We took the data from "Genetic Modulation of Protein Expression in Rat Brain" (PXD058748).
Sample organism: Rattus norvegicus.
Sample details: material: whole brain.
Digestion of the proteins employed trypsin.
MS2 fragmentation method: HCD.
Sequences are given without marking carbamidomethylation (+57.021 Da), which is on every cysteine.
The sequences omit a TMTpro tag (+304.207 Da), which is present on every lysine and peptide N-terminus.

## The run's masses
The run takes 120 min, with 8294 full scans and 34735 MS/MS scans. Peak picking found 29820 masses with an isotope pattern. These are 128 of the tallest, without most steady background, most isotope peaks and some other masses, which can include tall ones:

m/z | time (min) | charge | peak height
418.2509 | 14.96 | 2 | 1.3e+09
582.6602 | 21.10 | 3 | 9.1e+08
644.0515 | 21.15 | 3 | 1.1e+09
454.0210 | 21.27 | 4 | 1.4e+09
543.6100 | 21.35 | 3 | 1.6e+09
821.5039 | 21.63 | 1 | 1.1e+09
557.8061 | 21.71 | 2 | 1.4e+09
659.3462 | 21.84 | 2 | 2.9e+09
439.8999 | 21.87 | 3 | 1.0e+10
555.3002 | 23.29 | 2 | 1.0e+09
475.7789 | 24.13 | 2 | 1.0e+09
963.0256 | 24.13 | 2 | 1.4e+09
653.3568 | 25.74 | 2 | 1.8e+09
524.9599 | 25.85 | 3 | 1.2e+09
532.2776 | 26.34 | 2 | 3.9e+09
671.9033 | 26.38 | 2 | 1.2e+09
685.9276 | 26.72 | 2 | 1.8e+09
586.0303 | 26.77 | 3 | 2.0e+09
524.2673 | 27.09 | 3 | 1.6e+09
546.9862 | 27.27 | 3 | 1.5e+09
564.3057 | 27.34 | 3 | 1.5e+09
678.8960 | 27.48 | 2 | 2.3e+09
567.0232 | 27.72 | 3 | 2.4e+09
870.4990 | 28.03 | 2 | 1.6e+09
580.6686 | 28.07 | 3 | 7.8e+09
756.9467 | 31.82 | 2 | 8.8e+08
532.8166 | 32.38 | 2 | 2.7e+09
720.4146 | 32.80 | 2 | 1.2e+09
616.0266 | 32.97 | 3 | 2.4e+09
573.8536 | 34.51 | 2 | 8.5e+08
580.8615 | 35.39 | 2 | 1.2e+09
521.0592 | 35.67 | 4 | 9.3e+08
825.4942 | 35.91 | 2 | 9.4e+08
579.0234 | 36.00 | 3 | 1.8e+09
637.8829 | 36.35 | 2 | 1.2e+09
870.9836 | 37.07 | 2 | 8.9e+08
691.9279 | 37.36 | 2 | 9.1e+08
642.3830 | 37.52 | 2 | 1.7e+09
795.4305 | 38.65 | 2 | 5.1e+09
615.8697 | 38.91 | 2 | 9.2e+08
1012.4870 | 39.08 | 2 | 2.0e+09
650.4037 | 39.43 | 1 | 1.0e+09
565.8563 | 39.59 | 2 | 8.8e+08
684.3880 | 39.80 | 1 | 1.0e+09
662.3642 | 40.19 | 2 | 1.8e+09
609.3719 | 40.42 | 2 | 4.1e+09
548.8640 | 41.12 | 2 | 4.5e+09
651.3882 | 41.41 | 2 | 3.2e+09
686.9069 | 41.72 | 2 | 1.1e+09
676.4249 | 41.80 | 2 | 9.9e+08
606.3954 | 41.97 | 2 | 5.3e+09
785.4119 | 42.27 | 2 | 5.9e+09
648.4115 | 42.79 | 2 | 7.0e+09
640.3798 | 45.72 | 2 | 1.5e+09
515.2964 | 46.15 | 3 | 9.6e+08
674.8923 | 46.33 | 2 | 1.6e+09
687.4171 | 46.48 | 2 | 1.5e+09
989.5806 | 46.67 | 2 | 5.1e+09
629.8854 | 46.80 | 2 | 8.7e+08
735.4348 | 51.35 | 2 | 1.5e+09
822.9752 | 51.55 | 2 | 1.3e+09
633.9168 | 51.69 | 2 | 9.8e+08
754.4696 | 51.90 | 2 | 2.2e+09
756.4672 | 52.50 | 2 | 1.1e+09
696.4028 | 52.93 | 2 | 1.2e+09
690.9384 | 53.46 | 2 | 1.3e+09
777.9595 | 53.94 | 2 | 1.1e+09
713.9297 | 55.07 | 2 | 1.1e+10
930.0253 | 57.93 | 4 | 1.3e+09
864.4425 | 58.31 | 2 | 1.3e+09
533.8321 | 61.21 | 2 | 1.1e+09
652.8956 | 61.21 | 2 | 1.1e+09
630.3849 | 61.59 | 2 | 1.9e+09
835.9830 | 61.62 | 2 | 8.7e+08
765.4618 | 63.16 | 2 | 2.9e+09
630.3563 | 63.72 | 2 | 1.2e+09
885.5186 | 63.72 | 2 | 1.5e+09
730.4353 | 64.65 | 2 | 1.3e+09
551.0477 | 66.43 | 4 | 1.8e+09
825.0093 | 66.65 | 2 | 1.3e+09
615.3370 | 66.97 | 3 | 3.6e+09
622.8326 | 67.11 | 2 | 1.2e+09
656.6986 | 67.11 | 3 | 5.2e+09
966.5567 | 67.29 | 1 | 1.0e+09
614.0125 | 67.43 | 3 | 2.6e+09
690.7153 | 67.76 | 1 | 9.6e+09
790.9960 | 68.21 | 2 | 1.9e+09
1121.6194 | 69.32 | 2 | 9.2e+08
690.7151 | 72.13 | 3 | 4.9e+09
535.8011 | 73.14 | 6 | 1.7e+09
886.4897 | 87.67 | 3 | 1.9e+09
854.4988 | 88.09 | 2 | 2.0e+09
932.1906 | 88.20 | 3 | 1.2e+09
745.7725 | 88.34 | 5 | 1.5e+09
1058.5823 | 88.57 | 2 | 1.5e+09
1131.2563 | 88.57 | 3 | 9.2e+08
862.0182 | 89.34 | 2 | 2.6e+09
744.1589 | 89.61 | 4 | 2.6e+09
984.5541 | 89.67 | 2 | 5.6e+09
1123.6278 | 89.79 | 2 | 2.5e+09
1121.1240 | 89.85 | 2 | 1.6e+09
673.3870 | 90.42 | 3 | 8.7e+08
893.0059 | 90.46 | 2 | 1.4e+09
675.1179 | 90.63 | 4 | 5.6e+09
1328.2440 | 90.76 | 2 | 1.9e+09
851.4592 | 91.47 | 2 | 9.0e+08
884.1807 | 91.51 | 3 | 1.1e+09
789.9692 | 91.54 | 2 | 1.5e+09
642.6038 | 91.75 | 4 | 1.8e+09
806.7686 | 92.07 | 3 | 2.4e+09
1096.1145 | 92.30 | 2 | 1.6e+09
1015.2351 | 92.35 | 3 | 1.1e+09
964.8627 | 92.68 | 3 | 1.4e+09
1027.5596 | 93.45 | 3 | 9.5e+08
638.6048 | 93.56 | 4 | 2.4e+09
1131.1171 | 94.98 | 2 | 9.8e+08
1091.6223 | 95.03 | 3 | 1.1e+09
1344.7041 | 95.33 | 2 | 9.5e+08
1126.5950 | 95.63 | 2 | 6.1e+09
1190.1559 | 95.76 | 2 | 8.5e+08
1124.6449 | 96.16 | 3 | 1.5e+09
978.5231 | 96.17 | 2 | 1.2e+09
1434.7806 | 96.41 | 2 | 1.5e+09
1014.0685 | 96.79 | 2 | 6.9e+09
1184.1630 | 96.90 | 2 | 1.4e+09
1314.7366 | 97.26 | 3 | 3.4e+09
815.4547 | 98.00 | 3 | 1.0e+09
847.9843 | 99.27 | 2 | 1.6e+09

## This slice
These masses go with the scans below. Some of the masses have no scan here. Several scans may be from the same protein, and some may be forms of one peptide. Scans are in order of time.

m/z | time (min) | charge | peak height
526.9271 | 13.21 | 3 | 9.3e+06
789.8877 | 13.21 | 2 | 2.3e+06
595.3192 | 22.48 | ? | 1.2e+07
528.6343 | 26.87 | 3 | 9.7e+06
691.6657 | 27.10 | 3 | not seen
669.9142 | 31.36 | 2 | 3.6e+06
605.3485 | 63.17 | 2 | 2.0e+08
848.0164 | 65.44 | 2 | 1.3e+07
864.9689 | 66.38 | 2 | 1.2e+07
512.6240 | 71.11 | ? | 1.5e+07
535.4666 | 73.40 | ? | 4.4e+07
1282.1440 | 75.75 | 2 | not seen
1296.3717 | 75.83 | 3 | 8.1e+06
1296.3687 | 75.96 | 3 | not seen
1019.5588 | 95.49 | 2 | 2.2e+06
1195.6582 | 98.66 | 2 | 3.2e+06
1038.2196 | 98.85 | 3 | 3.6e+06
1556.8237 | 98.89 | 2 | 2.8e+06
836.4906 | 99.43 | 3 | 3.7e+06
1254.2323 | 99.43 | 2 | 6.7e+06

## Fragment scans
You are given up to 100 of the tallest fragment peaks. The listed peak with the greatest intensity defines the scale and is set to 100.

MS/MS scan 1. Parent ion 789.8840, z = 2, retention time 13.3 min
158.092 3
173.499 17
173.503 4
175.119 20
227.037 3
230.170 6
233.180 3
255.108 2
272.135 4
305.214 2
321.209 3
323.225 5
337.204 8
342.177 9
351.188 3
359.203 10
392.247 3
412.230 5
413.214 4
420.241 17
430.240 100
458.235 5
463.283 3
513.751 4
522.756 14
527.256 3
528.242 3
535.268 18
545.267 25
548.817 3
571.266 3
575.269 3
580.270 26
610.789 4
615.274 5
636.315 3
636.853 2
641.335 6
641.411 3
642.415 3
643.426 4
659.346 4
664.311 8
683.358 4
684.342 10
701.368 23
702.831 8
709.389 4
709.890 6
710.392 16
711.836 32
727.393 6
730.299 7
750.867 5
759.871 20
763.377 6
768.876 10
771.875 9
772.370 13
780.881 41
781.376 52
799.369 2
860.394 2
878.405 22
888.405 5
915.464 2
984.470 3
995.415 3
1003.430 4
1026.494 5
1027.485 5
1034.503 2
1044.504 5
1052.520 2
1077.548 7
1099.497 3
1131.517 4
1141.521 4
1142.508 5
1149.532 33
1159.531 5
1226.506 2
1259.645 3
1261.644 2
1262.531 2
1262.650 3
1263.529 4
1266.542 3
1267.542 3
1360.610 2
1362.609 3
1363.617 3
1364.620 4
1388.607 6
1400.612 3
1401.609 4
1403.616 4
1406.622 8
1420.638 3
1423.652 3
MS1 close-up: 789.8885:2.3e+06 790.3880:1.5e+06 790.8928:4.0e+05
Best match: DDEVDRDAPSR
Posterior probability: 0.99
Protein: Inositol 1,4,5-trisphosphate-gated calcium channel ITPR1 (Itpr1, P29994)
Peak annotations:
430.240 → y4
781.376 → precursor-NH3++
780.881 → precursor-H2O++
1149.532 → b7
580.270 → y10++
545.267 → y5
701.368 → y6
878.405 → b5
175.119 → y1
535.268 → b2
420.241 → b1
522.756 → y9++
684.342 → y6-NH3
359.203 → y3
342.177 → y3-NH3
664.311 → b3
702.831 → b10++
763.377 → b4
1027.485 → y9-NH3
1044.504 → y9
412.230 → y4-H2O
1026.494 → y9-H2O
1159.531 → y10
458.235 → y8++
1142.508 → y10-NH3
1141.521 → y10-H2O
513.751 → y9-H2O++
683.358 → y6-H2O
610.789 → b8++
1131.517 → b7-H2O
413.214 → y4-NH3
272.135 → int(DR)
158.092 → y1-NH3
575.269 → b7++
351.188 → y6++
636.315 → a3
528.242 → y5-NH3
392.247 → a1
527.256 → y5-H2O
571.266 → y10-H2O++
915.464 → y8
1034.503 → b6
305.214 → tag ion
860.394 → b5-H2O
799.369 → y7-NH3

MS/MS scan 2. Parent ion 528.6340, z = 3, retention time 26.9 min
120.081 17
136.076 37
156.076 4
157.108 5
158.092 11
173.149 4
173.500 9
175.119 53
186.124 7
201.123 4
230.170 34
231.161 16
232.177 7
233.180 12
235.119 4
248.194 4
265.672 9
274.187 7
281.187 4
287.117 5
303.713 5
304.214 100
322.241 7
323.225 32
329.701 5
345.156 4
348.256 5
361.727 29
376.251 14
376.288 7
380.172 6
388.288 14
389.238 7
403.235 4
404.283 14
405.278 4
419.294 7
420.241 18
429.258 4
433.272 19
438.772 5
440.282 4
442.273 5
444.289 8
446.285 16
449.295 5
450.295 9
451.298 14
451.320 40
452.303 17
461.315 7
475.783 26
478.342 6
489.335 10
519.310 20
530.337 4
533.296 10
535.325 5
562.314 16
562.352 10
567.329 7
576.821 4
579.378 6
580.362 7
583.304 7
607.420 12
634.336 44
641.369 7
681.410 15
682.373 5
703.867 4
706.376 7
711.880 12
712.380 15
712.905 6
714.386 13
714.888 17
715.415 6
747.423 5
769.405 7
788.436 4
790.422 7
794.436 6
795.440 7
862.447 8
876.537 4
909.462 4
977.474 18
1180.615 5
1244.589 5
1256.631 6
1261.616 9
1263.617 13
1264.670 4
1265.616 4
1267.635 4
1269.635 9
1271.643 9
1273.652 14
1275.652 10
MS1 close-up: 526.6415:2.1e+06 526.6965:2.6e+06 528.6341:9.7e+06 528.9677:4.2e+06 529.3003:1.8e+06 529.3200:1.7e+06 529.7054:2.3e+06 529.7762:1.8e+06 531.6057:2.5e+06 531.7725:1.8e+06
Best match: VDDIDDKR
Posterior probability: 0.99
Protein: Unconventional myosin-Ie (Myo1e, Q63356)
Peak annotations:
304.214 → y2++
175.119 → y1
634.336 → b3
361.727 → y3++
475.783 → y5++
519.310 → b2
977.474 → b6
404.283 → b1
607.420 → y2
158.092 → y1-NH3
533.296 → y6++
862.447 → b5
376.288 → a1
747.423 → b4
1180.615 → y7
157.108 → y1-H2O

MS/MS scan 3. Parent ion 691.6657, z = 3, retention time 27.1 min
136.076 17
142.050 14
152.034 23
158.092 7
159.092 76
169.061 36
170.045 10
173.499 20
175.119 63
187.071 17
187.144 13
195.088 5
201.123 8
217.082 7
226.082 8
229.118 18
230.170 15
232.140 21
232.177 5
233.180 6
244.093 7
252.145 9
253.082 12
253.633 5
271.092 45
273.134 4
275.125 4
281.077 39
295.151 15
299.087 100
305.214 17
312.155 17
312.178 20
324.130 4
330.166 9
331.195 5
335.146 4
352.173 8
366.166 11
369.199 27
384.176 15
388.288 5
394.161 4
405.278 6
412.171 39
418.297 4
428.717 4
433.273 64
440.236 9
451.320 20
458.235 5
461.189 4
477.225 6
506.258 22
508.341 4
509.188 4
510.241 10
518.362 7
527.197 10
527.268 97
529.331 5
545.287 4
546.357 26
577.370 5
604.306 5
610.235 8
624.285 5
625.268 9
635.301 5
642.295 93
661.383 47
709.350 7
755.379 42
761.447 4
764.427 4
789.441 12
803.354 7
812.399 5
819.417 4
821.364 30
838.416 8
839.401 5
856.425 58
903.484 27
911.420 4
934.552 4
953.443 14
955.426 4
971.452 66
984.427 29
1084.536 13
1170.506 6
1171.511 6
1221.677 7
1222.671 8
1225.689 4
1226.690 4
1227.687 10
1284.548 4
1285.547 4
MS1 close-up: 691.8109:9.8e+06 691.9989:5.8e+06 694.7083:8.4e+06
Best match: QIDQNWYEGEHHGR
Posterior probability: 0.99
Protein: Sorbin and SH3 domain containing 1 (Sorbs1, A0A8I6ABE1)
Peak annotations:
159.092 → imm W
433.273 → b1
175.119 → y1
661.383 → b3
821.364 → y7
984.427 → y8
903.484 → b5
369.199 → y3
546.357 → b2
506.258 → y4
232.140 → y2
305.214 → tag ion
136.076 → imm Y
789.441 → b4
352.173 → y3-NH3
803.354 → y7-H2O
158.092 → y1-NH3
518.362 → a2
1171.511 → y9 isotope
1170.506 → y9
405.278 → a1
253.633 → y4++
529.331 → b2-NH3
635.301 → y5
324.130 → int(GEH)
461.189 → int(GEHH)
1285.547 → y10 isotope
761.447 → a4
1284.548 → y10

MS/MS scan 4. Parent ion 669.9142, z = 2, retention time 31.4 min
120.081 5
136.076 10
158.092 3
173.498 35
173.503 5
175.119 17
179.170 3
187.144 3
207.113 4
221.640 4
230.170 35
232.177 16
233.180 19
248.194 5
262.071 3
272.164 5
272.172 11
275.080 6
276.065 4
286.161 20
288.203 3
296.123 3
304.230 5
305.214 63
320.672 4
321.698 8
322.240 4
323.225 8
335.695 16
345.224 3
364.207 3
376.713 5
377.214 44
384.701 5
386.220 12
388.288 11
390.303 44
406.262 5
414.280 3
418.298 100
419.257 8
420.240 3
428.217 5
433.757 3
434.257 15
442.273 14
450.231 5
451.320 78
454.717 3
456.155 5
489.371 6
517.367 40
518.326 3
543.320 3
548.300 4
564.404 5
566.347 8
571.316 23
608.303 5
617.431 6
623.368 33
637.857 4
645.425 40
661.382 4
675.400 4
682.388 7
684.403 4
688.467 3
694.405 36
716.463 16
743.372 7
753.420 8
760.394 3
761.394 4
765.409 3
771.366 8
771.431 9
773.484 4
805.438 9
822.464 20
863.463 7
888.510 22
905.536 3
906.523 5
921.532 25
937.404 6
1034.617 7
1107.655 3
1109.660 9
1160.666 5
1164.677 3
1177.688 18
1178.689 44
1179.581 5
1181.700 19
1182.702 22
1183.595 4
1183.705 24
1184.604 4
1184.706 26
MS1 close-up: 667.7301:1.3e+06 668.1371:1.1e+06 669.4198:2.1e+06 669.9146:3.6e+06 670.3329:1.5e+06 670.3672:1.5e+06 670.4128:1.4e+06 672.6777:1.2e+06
Best match: IVQAGDK
Posterior probability: 0.80
Also possible: LVQAGDK, 0.15
The sequence fits with Ile and with Leu.
Protein: Mitochondrial adenyl nucleotide antiporter SLC25A25 (Slc25a25, Q8K3P6) (or a close relative)
Peak annotations, taking the likeliest candidate:
418.298 → b1
451.320 → y1
305.214 → tag ion
390.303 → a1
645.425 → b3
517.367 → b2
694.405 → y4
623.368 → y3
921.532 → y6
888.510 → b6
822.464 → y5
716.463 → b4
805.438 → y5-NH3
566.347 → y2
617.431 → a3
489.371 → a2
773.484 → b5
688.467 → a4

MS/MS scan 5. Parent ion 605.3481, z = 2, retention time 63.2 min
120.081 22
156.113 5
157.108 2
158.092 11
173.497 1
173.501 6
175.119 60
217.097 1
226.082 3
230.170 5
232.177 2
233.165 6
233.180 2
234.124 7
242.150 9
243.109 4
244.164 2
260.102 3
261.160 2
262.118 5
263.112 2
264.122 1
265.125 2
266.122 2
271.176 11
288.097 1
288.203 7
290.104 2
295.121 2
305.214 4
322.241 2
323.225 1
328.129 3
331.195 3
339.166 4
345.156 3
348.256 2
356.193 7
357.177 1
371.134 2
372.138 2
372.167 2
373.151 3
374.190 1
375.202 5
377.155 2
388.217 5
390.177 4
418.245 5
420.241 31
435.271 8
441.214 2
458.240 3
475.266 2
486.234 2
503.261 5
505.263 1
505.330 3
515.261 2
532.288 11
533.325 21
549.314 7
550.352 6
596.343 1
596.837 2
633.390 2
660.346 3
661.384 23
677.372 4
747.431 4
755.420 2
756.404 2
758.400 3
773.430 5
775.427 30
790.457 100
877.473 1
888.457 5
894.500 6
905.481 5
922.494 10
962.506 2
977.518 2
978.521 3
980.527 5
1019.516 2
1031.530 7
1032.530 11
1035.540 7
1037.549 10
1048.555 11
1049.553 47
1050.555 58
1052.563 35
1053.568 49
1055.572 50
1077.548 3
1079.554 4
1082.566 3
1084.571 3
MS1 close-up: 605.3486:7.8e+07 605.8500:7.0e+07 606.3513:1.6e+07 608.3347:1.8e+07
Best match: DLQNFLR
Posterior probability: 0.99
Protein: Inositol 1,4,5-trisphosphate-gated calcium channel ITPR1 (Itpr1, P29994) (or a close relative)
Peak annotations:
790.457 → y6
175.119 → y1
420.241 → b1
775.427 → b4
661.384 → b3
120.081 → imm F
533.325 → b2
158.092 → y1-NH3
532.288 → y4-NH3
271.176 → y2-NH3
922.494 → b5
242.150 → int(LQ)
435.271 → y3
356.193 → int(LQN)
234.124 → int(NF-CO)
549.314 → y4
288.203 → y2
894.500 → a5
233.165 → int(FL-CO)
503.261 → int(LQNF)
262.118 → int(NF)
418.245 → y3-NH3
375.202 → int(NFL)
773.430 → y6-NH3
390.177 → int(QNF)
677.372 → y5
243.109 → int(QN)
305.214 → tag ion
747.431 → a4
758.400 → b4-NH3
660.346 → y5-NH3
505.330 → a2
633.390 → a3
261.160 → int(FL)
157.108 → y1-H2O
596.837 → precursor-NH3++
596.343 → precursor-H2O++

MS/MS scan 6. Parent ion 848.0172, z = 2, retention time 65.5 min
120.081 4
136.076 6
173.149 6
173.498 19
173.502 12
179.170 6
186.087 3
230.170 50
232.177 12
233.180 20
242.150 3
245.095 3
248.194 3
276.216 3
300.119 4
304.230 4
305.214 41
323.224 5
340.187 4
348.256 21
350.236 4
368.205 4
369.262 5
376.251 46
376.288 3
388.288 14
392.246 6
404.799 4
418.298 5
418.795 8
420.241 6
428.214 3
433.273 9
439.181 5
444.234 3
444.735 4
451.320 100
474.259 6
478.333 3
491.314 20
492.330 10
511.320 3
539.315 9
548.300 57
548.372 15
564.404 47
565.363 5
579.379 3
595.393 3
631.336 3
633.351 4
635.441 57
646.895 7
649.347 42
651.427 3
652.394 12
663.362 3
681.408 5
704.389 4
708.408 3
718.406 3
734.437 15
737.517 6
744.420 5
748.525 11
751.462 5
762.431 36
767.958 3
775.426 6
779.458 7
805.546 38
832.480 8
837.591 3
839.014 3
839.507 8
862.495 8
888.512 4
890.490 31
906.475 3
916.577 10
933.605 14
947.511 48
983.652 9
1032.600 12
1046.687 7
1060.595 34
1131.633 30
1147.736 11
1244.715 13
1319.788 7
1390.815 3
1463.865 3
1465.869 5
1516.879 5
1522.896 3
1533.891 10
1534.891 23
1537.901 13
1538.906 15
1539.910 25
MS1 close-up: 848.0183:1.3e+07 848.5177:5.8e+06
Best match: AGDTLQGIALK
Posterior probability: 0.99
Protein: LysM and putative peptidoglycan-binding domain-containing protein 2 (Lysmd2, A0A8J8XSR6)
Peak annotations:
451.320 → y1
548.300 → b3
635.441 → y3
947.511 → b7
564.404 → y2
376.251 → b1
649.347 → b4
305.214 → tag ion
805.546 → y5
762.431 → b5
1060.595 → b8
890.490 → b6
1131.633 → b9
348.256 → a1
734.437 → a5
933.605 → y6
1244.715 → b10
1032.600 → a8
748.525 → y4
1147.736 → y8
916.577 → y6-NH3
433.273 → b2
862.495 → a6
839.507 → precursor-NH3++
1046.687 → y7
1319.788 → y10
565.363 → y8-H2O++
744.420 → b5-H2O
186.087 → int(QG)
631.336 → b4-H2O
242.150 → int(LQ)
839.014 → precursor-H2O++

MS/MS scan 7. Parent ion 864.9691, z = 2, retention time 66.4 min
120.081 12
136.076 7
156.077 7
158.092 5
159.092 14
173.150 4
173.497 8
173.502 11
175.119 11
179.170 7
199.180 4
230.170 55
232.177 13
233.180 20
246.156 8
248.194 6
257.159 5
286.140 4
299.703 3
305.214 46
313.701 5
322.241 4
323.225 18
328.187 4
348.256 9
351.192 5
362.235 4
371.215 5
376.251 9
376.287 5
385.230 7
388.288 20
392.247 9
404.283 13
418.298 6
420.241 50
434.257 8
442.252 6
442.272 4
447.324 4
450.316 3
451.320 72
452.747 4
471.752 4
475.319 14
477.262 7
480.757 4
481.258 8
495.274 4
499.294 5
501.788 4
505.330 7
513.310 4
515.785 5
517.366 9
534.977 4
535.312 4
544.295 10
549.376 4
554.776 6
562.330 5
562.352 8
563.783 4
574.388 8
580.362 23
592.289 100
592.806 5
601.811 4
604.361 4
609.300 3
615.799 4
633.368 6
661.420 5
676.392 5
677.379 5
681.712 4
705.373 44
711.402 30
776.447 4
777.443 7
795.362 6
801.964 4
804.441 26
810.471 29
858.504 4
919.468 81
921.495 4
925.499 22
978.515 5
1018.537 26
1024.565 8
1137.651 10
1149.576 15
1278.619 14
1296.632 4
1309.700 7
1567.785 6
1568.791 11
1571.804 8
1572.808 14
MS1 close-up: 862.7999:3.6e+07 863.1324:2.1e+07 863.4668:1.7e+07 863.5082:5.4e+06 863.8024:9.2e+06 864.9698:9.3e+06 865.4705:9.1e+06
Best match: DGDIVDVMEK
Posterior probability: 0.99
Protein: Sorbin and SH3 domain containing 1 (Sorbs1, A0A8I6ABE1)
Peak annotations:
592.289 → b3
919.468 → b6
451.320 → y1
420.241 → b1
305.214 → tag ion
705.373 → b4
711.402 → y3
810.471 → y4
804.441 → b5
1018.537 → b7
580.362 → y2
925.499 → y5
1149.576 → b8
1278.619 → b9
1137.651 → y7
392.247 → a1
1024.565 → y6
562.352 → y2-H2O
477.262 → b2
1309.700 → y9
677.379 → a4
328.187 → int(DIV)
776.447 → a5
286.140 → int(GDI)

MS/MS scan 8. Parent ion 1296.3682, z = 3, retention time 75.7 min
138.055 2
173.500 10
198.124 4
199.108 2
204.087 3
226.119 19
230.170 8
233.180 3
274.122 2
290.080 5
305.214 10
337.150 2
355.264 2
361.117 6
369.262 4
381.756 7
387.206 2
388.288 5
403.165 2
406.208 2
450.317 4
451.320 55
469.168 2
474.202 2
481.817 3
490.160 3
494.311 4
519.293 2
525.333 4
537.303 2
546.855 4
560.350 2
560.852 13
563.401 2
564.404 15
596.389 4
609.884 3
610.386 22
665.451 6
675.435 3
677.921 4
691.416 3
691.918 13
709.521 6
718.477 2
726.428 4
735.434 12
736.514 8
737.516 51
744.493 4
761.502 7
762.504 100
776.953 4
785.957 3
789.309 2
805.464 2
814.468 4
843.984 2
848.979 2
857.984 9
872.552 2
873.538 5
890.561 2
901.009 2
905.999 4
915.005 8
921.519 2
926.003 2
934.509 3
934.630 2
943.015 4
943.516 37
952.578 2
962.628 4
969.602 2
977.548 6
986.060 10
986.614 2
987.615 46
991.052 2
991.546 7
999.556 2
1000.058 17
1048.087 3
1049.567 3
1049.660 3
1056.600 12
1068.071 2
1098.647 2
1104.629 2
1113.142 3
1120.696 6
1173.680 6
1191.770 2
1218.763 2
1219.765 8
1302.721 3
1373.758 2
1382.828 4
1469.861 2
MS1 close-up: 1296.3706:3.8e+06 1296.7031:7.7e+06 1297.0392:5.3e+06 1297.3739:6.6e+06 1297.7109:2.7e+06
Best match: KPQSAVYSTGSNGILLCEAEGEPQPTIK
Posterior probability: 0.99
Protein: Neural cell adhesion molecule L1-like protein (Chl1, M0RC17)
Peak annotations:
762.504 → y4
451.320 → y1
737.516 → b1
987.615 → y6
943.516 → b13++
610.386 → b6++
226.119 → int(PQ)
1000.058 → b14++
564.404 → y2
560.852 → b5++
691.918 → b7++
1056.600 → b15++
735.434 → b8++
305.214 → tag ion
857.984 → b11++
1219.765 → b6
915.005 → b12++
381.756 → y4++
991.546 → b14-NH3++
1120.696 → b5
665.451 → y3
361.117 → int(CEA)
1173.680 → y8
709.521 → a1
290.080 → int(CE)
873.538 → y5-NH3
776.953 → b9-H2O++
962.628 → b3
744.493 → y4-H2O
198.124 → int(PQ-CO)
726.428 → b8-H2O++
525.333 → b4++
1382.828 → b7
494.311 → y6++
814.468 → b10++
905.999 → b12-H2O++
369.262 → b1++
481.817 → b3++
1048.087 → b15-NH3++
785.957 → b9++
1049.660 → b4
934.509 → b13-H2O++
490.160 → int(CEAE)
1113.142 → b16++
1302.721 → y9
991.052 → b14-H2O++
403.165 → int(LCE)
274.122 → int(LC)
805.464 → b10-H2O++
474.202 → int(LCEA)
1469.861 → b8
387.206 → int(LLC)
1104.629 → b16-NH3++
890.561 → y5
537.303 → int(PQPTI)
934.630 → a3
199.108 → int(PT)
1191.770 → a6
1373.758 → y10
872.552 → y5-H2O
1098.647 → y7-H2O
848.979 → b11-H2O++
969.602 → y6-H2O

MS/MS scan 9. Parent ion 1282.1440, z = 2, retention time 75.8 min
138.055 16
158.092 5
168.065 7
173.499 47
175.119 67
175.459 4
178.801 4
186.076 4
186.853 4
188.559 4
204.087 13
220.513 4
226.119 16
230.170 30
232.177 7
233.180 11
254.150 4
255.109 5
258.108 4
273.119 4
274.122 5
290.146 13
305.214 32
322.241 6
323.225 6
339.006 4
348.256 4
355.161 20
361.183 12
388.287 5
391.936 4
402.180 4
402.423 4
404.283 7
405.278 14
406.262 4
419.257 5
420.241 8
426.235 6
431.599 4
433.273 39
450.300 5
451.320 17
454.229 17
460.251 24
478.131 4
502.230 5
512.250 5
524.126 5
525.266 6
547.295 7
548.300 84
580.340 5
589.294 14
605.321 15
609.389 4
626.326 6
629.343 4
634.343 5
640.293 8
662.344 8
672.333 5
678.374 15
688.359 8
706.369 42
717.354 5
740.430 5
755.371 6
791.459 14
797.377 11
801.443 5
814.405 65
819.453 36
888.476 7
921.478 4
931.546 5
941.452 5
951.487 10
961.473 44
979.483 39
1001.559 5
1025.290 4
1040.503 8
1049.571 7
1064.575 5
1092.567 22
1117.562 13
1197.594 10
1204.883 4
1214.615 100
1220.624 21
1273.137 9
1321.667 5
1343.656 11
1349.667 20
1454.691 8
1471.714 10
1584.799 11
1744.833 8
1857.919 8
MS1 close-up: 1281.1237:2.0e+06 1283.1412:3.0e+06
Best match: QDGTLCLQEPGVFPQEVADR
Posterior probability: 0.99
Protein: Zyg-11 family member B, cell cycle regulator (Zyg11b, F1M8P2)
Peak annotations:
1214.615 → y11
548.300 → b2
175.119 → y1
814.405 → y7
961.473 → y8
706.369 → b4
433.273 → b1
979.483 → b6
819.453 → b5
305.214 → tag ion
460.251 → y4
1092.567 → b7
1220.624 → b8
1349.667 → b9
355.161 → int(QEP)
454.229 → int(PQEV)
226.119 → int(PQ)
605.321 → b3
678.374 → a4
791.459 → a5
405.278 → a1
589.294 → y5
290.146 → y2
1117.562 → y10
361.183 → y3
797.377 → y7-NH3
1584.799 → y14
1343.656 → y12
951.487 → a6
1471.714 → y13
1197.594 → y11-NH3
1273.137 → precursor-H2O++
688.359 → b4-H2O
1744.833 → y15
1454.691 → y13-NH3
640.293 → int(PQEVAD)
1857.919 → y16
525.266 → int(PQEVA)
626.326 → int(PGVFPQ)
502.230 → int(FPQE)
274.122 → int(LC)
1321.667 → a9
717.354 → y6
1064.575 → a7
672.333 → y12++
801.443 → b5-H2O
158.092 → y1-NH3
258.108 → int(QE)
402.180 → int(CLQ)
273.119 → y2-NH3
254.150 → int(PGV)

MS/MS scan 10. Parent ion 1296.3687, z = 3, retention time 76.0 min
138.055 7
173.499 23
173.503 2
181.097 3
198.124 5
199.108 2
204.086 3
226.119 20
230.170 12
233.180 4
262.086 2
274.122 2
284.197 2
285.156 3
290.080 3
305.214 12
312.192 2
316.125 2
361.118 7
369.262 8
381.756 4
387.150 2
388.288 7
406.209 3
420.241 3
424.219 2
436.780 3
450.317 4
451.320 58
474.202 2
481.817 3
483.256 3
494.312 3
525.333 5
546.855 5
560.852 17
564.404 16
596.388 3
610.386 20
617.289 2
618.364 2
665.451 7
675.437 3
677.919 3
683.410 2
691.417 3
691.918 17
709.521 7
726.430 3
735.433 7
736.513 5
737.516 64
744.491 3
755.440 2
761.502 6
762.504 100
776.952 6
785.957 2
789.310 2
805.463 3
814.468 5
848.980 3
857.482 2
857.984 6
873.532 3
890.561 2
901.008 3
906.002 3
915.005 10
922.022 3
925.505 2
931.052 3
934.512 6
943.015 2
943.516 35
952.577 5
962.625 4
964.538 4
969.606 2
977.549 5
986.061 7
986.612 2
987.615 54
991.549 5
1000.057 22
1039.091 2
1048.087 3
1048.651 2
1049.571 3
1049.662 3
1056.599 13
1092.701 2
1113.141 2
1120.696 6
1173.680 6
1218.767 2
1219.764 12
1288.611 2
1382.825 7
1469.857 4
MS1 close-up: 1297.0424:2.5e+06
Same precursor as scan 8 and at about the same time. The peaks in common include scan 8's y2, y3, y4, y4++, y5, y6, y6++ and y8.
Best match: KPQSAVYSTGSNGILLCEAEGEPQPTIK
Posterior probability: 0.99
Protein: Neural cell adhesion molecule L1-like protein (Chl1, M0RC17)
Peak annotations:
762.504 → y4
737.516 → b1
451.320 → y1
987.615 → y6
943.516 → b13++
1000.057 → b14++
610.386 → b6++
226.119 → int(PQ)
560.852 → b5++
691.918 → b7++
564.404 → y2
1056.599 → b15++
305.214 → tag ion
1219.764 → b6
915.005 → b12++
369.262 → b1++
735.433 → b8++
709.521 → a1
361.118 → int(CEA)
665.451 → y3
1382.825 → b7
857.984 → b11++
776.952 → b9-H2O++
1120.696 → b5
1173.680 → y8
934.512 → b13-H2O++
814.468 → b10++
198.124 → int(PQ-CO)
991.549 → b14-NH3++
525.333 → b4++
381.756 → y4++
962.625 → b3
1469.857 → b8
290.080 → int(CE)
1049.662 → b4
873.532 → y5-NH3
805.463 → b10-H2O++
494.312 → y6++
181.097 → int(PT-H2O)
481.817 → b3++
483.256 → int(PQSAV)
848.980 → b11-H2O++
726.430 → b8-H2O++
1048.087 → b15-NH3++
744.491 → y4-H2O
906.002 → b12-H2O++
436.780 → y5-H2O++
285.156 → int(NGI)
284.197 → int(GIL)
199.108 → int(PT)
969.606 → y6-H2O
474.202 → int(LCEA)
1113.141 → b16++
316.125 → int(GSNG)
262.086 → int(CE-CO)
274.122 → int(LC)
890.561 → y5
424.219 → int(PQPT)
312.192 → int(PTI)
1092.701 → a5
785.957 → b9++
387.150 → int(EAEG)
683.410 → b7-NH3++

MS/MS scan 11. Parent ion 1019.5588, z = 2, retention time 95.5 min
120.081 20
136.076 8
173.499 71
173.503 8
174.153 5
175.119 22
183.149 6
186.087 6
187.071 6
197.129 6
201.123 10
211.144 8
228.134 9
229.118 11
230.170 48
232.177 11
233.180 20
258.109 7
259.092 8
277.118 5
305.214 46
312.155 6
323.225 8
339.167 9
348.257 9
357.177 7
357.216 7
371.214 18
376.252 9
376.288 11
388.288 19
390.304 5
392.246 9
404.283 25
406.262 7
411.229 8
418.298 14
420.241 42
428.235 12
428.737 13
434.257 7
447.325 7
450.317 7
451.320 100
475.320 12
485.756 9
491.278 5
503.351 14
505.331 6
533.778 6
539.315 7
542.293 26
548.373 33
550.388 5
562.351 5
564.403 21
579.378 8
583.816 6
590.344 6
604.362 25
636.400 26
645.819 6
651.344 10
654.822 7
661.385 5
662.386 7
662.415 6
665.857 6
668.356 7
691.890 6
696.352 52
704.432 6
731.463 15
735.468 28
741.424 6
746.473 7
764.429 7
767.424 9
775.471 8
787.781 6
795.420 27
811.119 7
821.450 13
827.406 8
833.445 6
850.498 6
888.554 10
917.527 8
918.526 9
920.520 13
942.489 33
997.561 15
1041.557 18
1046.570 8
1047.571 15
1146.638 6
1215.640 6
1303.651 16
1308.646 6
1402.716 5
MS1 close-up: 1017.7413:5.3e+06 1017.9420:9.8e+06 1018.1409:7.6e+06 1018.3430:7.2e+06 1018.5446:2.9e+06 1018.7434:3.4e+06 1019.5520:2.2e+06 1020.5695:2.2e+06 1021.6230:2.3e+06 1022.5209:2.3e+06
Best match: DFEVFVFDVGQK
Posterior probability: 0.99
Protein: Di-N-acetylchitobiase (Ctbs, Q01460)
Peak annotations:
451.320 → y1
696.352 → b3
305.214 → tag ion
420.241 → b1
942.489 → b5
735.468 → y4
795.420 → b4
636.400 → y3
120.081 → imm F
1041.557 → b6
1303.651 → b8
997.561 → y6
392.246 → a1
767.424 → a4
579.378 → y2
539.315 → a2
668.356 → a3
850.498 → y5
562.351 → y2-NH3
1402.716 → b9

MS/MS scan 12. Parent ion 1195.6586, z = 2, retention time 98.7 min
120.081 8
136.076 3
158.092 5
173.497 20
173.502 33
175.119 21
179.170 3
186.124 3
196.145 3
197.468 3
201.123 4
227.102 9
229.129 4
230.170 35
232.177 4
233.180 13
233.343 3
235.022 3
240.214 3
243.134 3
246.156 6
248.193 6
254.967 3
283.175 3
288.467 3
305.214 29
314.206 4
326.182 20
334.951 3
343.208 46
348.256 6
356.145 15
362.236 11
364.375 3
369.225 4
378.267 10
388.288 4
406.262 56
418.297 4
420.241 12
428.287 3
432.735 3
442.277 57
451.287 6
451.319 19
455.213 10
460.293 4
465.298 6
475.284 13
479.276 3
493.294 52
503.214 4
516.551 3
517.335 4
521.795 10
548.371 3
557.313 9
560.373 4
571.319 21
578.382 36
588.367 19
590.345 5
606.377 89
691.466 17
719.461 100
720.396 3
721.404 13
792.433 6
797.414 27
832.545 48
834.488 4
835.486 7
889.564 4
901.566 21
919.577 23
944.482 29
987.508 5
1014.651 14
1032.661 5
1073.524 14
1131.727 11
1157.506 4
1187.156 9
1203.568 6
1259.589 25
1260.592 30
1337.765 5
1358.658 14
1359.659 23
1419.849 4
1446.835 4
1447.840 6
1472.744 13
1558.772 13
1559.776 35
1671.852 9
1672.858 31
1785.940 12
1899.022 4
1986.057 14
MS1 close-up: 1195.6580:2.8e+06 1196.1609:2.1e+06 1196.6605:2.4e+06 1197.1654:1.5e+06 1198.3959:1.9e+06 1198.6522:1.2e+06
Best match: TSLILSLVGEEFPEEVPAR
Posterior probability: 0.99
Protein: Mitochondrial Rho GTPase 2 (Rhot2, Q7TSA0)
Peak annotations:
719.461 → b4
606.377 → b3
442.277 → y4
406.262 → b1
493.294 → b2
832.545 → b5
343.208 → y3
578.382 → a3
1260.592 → y11 isotope
944.482 → y8
305.214 → tag ion
797.414 → y7
1259.589 → y11
1359.659 → y12 isotope
919.577 → b6
571.319 → y5
901.566 → b6-H2O
175.119 → y1
326.182 → y3-NH3
588.367 → b3-H2O
691.466 → a4
356.145 → int(PEE)
1073.524 → y9
1358.658 → y12
1014.651 → b7-H2O
475.284 → b2-H2O
1558.772 → y14
1131.727 → b8
455.213 → int(PEEV)
378.267 → a1
1187.156 → precursor-NH3++
227.102 → int(PE)
1671.852 → y15
120.081 → imm F
246.156 → y2
465.298 → a2
1447.840 → b11 isotope
1032.661 → b7
158.092 → y1-NH3
314.206 → int(SLI)
229.129 → y2-NH3
503.214 → int(EEFP)
1446.835 → b11
201.123 → int(SL)

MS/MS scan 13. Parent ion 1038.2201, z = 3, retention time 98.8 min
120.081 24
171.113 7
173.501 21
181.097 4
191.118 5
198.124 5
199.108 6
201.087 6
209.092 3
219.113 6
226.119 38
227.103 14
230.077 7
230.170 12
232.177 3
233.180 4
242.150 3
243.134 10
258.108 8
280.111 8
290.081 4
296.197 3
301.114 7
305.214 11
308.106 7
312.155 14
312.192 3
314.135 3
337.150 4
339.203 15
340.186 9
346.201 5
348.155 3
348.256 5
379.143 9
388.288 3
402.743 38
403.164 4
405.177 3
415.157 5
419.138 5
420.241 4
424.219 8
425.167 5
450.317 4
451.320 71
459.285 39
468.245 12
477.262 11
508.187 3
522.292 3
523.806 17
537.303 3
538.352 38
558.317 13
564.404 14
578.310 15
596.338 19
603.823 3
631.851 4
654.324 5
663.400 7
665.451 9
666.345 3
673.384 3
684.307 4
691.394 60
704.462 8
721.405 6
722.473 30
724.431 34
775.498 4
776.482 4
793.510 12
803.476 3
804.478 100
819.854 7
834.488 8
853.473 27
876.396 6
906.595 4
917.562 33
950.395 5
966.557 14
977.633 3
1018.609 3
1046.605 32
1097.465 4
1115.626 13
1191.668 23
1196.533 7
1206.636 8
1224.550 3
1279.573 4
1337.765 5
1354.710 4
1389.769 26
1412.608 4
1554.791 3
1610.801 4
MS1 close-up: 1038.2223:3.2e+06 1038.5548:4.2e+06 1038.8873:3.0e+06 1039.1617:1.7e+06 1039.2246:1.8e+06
Best match: GDTLLLECFAEGLPTPQIEWSK
Posterior probability: 0.99
Protein: Neural cell adhesion molecule L1-like protein (Chl1, M0RC17)
Peak annotations:
804.478 → b5
451.320 → y1
691.394 → b4
226.119 → int(PQ)
538.352 → y2
724.431 → y3
917.562 → b6
1046.605 → b7
853.473 → y4
1389.769 → y9
120.081 → imm F
1191.668 → y7
596.338 → y7++
339.203 → int(PQI)
578.310 → b3
966.557 → y5
468.245 → int(PQIE)
305.214 → tag ion
477.262 → b2
243.134 → int(LE)
379.143 → int(CFA)
424.219 → int(PTPQ)
280.111 → int(CF-CO)
258.108 → int(AEG)
1206.636 → b8
663.400 → a4
308.106 → int(CF)
171.113 → int(GL)
199.108 → int(PT)
219.113 → int(FA)
201.087 → int(AE)
198.124 → int(PQ-CO)
191.118 → int(FA-CO)
654.324 → int(PQIEW)
181.097 → int(PT-H2O)
290.081 → int(EC)
1610.801 → b12
403.164 → int(LEC)
776.482 → a5
508.187 → int(ECFA)
666.345 → int(PTPQIE)
673.384 → b4-H2O
537.303 → int(PTPQI)
405.177 → int(FAEG)
312.192 → int(LPT)
242.150 → int(QI)
348.155 → int(FAE)
1018.609 → a7

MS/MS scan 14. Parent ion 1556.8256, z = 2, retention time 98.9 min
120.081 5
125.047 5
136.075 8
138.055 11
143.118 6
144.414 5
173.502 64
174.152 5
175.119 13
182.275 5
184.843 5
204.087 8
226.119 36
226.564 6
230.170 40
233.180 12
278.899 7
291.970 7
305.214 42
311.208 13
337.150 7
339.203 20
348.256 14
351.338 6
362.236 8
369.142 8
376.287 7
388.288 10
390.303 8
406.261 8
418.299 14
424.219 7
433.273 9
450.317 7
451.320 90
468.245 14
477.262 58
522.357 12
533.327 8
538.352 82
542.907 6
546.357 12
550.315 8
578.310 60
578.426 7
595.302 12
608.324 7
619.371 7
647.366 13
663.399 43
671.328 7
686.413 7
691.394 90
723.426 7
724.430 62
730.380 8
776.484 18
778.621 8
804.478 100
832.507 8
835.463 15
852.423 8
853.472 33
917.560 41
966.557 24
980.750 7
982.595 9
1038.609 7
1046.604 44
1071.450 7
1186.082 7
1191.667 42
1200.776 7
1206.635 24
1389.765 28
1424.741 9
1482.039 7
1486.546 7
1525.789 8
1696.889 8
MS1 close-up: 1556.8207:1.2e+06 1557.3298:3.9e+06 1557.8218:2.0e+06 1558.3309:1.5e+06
Same neutral mass as scan 13, at another charge and at about the same time. Shared peaks include scan 13's b8, y1, y2, y3, y4, y5, y7 and y9.
Best match: GDTLLLECFAEGLPTPQIEWSK
Posterior probability: 0.99
Protein: Neural cell adhesion molecule L1-like protein (Chl1, M0RC17)
Peak annotations:
804.478 → b5
691.394 → b4
451.320 → y1
538.352 → y2
724.430 → y3
578.310 → b3
477.262 → b2
1046.604 → b7
663.399 → a4
1191.667 → y7
305.214 → tag ion
917.560 → b6
226.119 → int(PQ)
853.472 → y4
1389.765 → y9
966.557 → y5
1206.635 → b8
339.203 → int(PQI)
776.484 → a5
835.463 → y4-H2O
468.245 → int(PQIE)
1424.741 → b10
362.236 → b1
550.315 → a3
424.219 → int(PTPQ)
120.081 → imm F

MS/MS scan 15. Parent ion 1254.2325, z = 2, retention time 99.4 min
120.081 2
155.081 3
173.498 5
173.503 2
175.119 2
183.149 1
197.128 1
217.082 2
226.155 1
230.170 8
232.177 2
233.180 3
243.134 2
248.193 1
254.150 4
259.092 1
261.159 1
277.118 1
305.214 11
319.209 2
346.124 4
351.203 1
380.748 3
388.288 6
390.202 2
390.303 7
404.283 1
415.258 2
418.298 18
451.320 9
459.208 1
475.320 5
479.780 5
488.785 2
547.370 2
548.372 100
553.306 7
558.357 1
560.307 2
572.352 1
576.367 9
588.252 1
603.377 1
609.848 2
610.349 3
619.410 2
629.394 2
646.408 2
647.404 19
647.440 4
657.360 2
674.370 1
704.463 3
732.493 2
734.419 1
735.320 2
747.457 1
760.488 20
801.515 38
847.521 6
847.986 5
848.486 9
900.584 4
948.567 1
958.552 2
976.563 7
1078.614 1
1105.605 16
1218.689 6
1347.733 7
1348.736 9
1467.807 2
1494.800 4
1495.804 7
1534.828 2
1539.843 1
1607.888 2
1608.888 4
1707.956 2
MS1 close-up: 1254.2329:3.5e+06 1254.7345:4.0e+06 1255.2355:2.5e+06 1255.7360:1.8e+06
Best match: LGTAISEEIEFIVPGVPK
Posterior probability: 0.99
Protein: Neural cell adhesion molecule L1-like protein (Chl1, M0RC17)
Peak annotations:
548.372 → y2
801.515 → y5
760.488 → b5
647.404 → b4
418.298 → b1
1105.605 → b8
305.214 → tag ion
451.320 → y1
1348.736 → b10 isotope
576.367 → b3
976.563 → b7
1347.733 → b10
390.303 → a1
1495.804 → b11 isotope
1218.689 → b9
847.521 → b6
475.320 → b2
346.124 → int(SEE)
1494.800 → b11
647.440 → y3
1608.888 → b12 isotope
900.584 → y6
254.150 → int(VPG)
155.081 → int(PG)
704.463 → y4
120.081 → imm F
629.394 → b4-H2O
732.493 → a5
619.410 → a4
1607.888 → b12
243.134 → int(EI)
390.202 → int(IEF)
958.552 → b7-H2O
217.082 → int(SE)
259.092 → int(EE)
459.208 → int(ISEE)
197.128 → int(VP)
277.118 → int(EF)
948.567 → a7
261.159 → int(FI)
558.357 → b3-H2O
351.203 → int(PGVP)

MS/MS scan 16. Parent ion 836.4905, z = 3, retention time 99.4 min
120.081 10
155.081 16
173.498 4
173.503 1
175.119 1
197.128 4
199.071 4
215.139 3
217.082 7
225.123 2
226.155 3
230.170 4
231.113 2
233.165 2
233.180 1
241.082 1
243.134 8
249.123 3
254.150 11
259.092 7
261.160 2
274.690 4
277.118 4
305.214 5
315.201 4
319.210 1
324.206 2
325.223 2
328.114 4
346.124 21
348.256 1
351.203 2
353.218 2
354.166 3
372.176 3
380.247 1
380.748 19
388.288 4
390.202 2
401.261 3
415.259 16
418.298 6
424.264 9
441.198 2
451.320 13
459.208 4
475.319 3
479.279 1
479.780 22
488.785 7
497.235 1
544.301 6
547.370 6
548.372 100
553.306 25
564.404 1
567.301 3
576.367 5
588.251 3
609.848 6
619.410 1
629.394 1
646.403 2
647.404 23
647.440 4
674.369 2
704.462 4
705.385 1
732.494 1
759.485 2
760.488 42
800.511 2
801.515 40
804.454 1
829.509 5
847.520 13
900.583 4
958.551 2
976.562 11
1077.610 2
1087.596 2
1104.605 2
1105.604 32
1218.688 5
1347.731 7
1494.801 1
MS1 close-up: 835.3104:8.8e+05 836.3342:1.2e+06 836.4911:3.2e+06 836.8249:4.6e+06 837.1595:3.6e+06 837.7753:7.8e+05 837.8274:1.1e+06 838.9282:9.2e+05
The same neutral mass as scan 15, at another charge and at about the same time. Recurring here: that scan's b10, b11, y1, y2, y3, y4, y5 and y6.
Best match: LGTAISEEIEFIVPGVPK
Posterior probability: 0.99
Protein: Neural cell adhesion molecule L1-like protein (Chl1, M0RC17)
Peak annotations:
548.372 → y2
760.488 → b5
801.515 → y5
1105.604 → b8
647.404 → b4
346.124 → int(SEE)
155.081 → int(PG)
451.320 → y1
847.520 → b6
254.150 → int(VPG)
976.562 → b7
120.081 → imm F
243.134 → int(EI)
1347.731 → b10
217.082 → int(SE)
259.092 → int(EE)
418.298 → b1
576.367 → b3
1218.688 → b9
305.214 → tag ion
829.509 → b6-H2O
704.462 → y4
274.690 → y2++
647.440 → y3
197.128 → int(VP)
900.583 → y6
328.114 → int(SEE-H2O)
199.071 → int(SE-H2O)
459.208 → int(ISEE)
277.118 → int(EF)
354.166 → int(EEI-H2O)
215.139 → int(EI-CO)
372.176 → int(EEI)
401.261 → y5++
475.319 → b2
249.123 → int(EF-CO)
233.165 → int(FI-CO)
958.551 → b7-H2O
390.202 → int(IEF)
1077.610 → a8
1087.596 → b8-H2O
353.218 → int(VPGV)
351.203 → int(PGVP)
261.160 → int(FI)
225.123 → int(EI-H2O)
1494.801 → b11
241.082 → int(EE-H2O)
732.494 → a5
619.410 → a4
629.394 → b4-H2O

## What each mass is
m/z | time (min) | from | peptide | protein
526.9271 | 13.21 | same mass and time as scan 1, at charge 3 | DDEVDRDAPSR | Itpr1
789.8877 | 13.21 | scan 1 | DDEVDRDAPSR | Itpr1
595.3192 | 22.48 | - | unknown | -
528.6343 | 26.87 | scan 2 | VDDIDDKR | Myo1e
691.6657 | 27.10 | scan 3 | QIDQNWYEGEHHGR | Sorbs1
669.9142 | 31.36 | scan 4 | IVQAGDK (I or L uncertain) | Slc25a25 (or a close relative)
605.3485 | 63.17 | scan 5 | DLQNFLR | Itpr1 (or a close relative)
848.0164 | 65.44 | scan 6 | AGDTLQGIALK | Lysmd2
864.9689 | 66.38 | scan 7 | DGDIVDVMEK | Sorbs1
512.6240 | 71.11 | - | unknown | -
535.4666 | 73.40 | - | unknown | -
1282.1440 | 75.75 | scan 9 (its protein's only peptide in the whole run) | QDGTLCLQEPGVFPQEVADR | Zyg11b (rests on one peptide)
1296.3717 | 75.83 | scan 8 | KPQSAVYSTGSNGILLCEAEGEPQPTIK | Chl1
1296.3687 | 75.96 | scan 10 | KPQSAVYSTGSNGILLCEAEGEPQPTIK | Chl1
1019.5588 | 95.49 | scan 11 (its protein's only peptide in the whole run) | DFEVFVFDVGQK | Ctbs (rests on one peptide)
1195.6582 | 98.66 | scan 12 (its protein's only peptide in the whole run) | TSLILSLVGEEFPEEVPAR | Rhot2 (rests on one peptide)
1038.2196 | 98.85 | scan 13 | GDTLLLECFAEGLPTPQIEWSK | Chl1
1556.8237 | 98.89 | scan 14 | GDTLLLECFAEGLPTPQIEWSK | Chl1
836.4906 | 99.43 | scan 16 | LGTAISEEIEFIVPGVPK | Chl1
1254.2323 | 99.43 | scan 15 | LGTAISEEIEFIVPGVPK | Chl1

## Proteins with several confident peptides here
- Scans 1 and 5: 2 peptides of Inositol 1,4,5-trisphosphate-gated calcium channel ITPR1 (Itpr1, P29994). These scans cover residues 1888-1898 and 1983-1989 of its 2750 residues. 1 of the peptides could also come from a close relative.
- Scans 3 and 7: 2 peptides of Sorbin and SH3 domain containing 1 (Sorbs1, A0A8I6ABE1). These scans cover residues 1077-1090 and 1248-1257 of its 1286 residues.
- Scans 8, 10, 13, 14, 15 and 16: 3 peptides of Neural cell adhesion molecule L1-like protein (Chl1, M0RC17). These scans cover residues 114-131, 270-291 and 351-378 of its 1224 residues.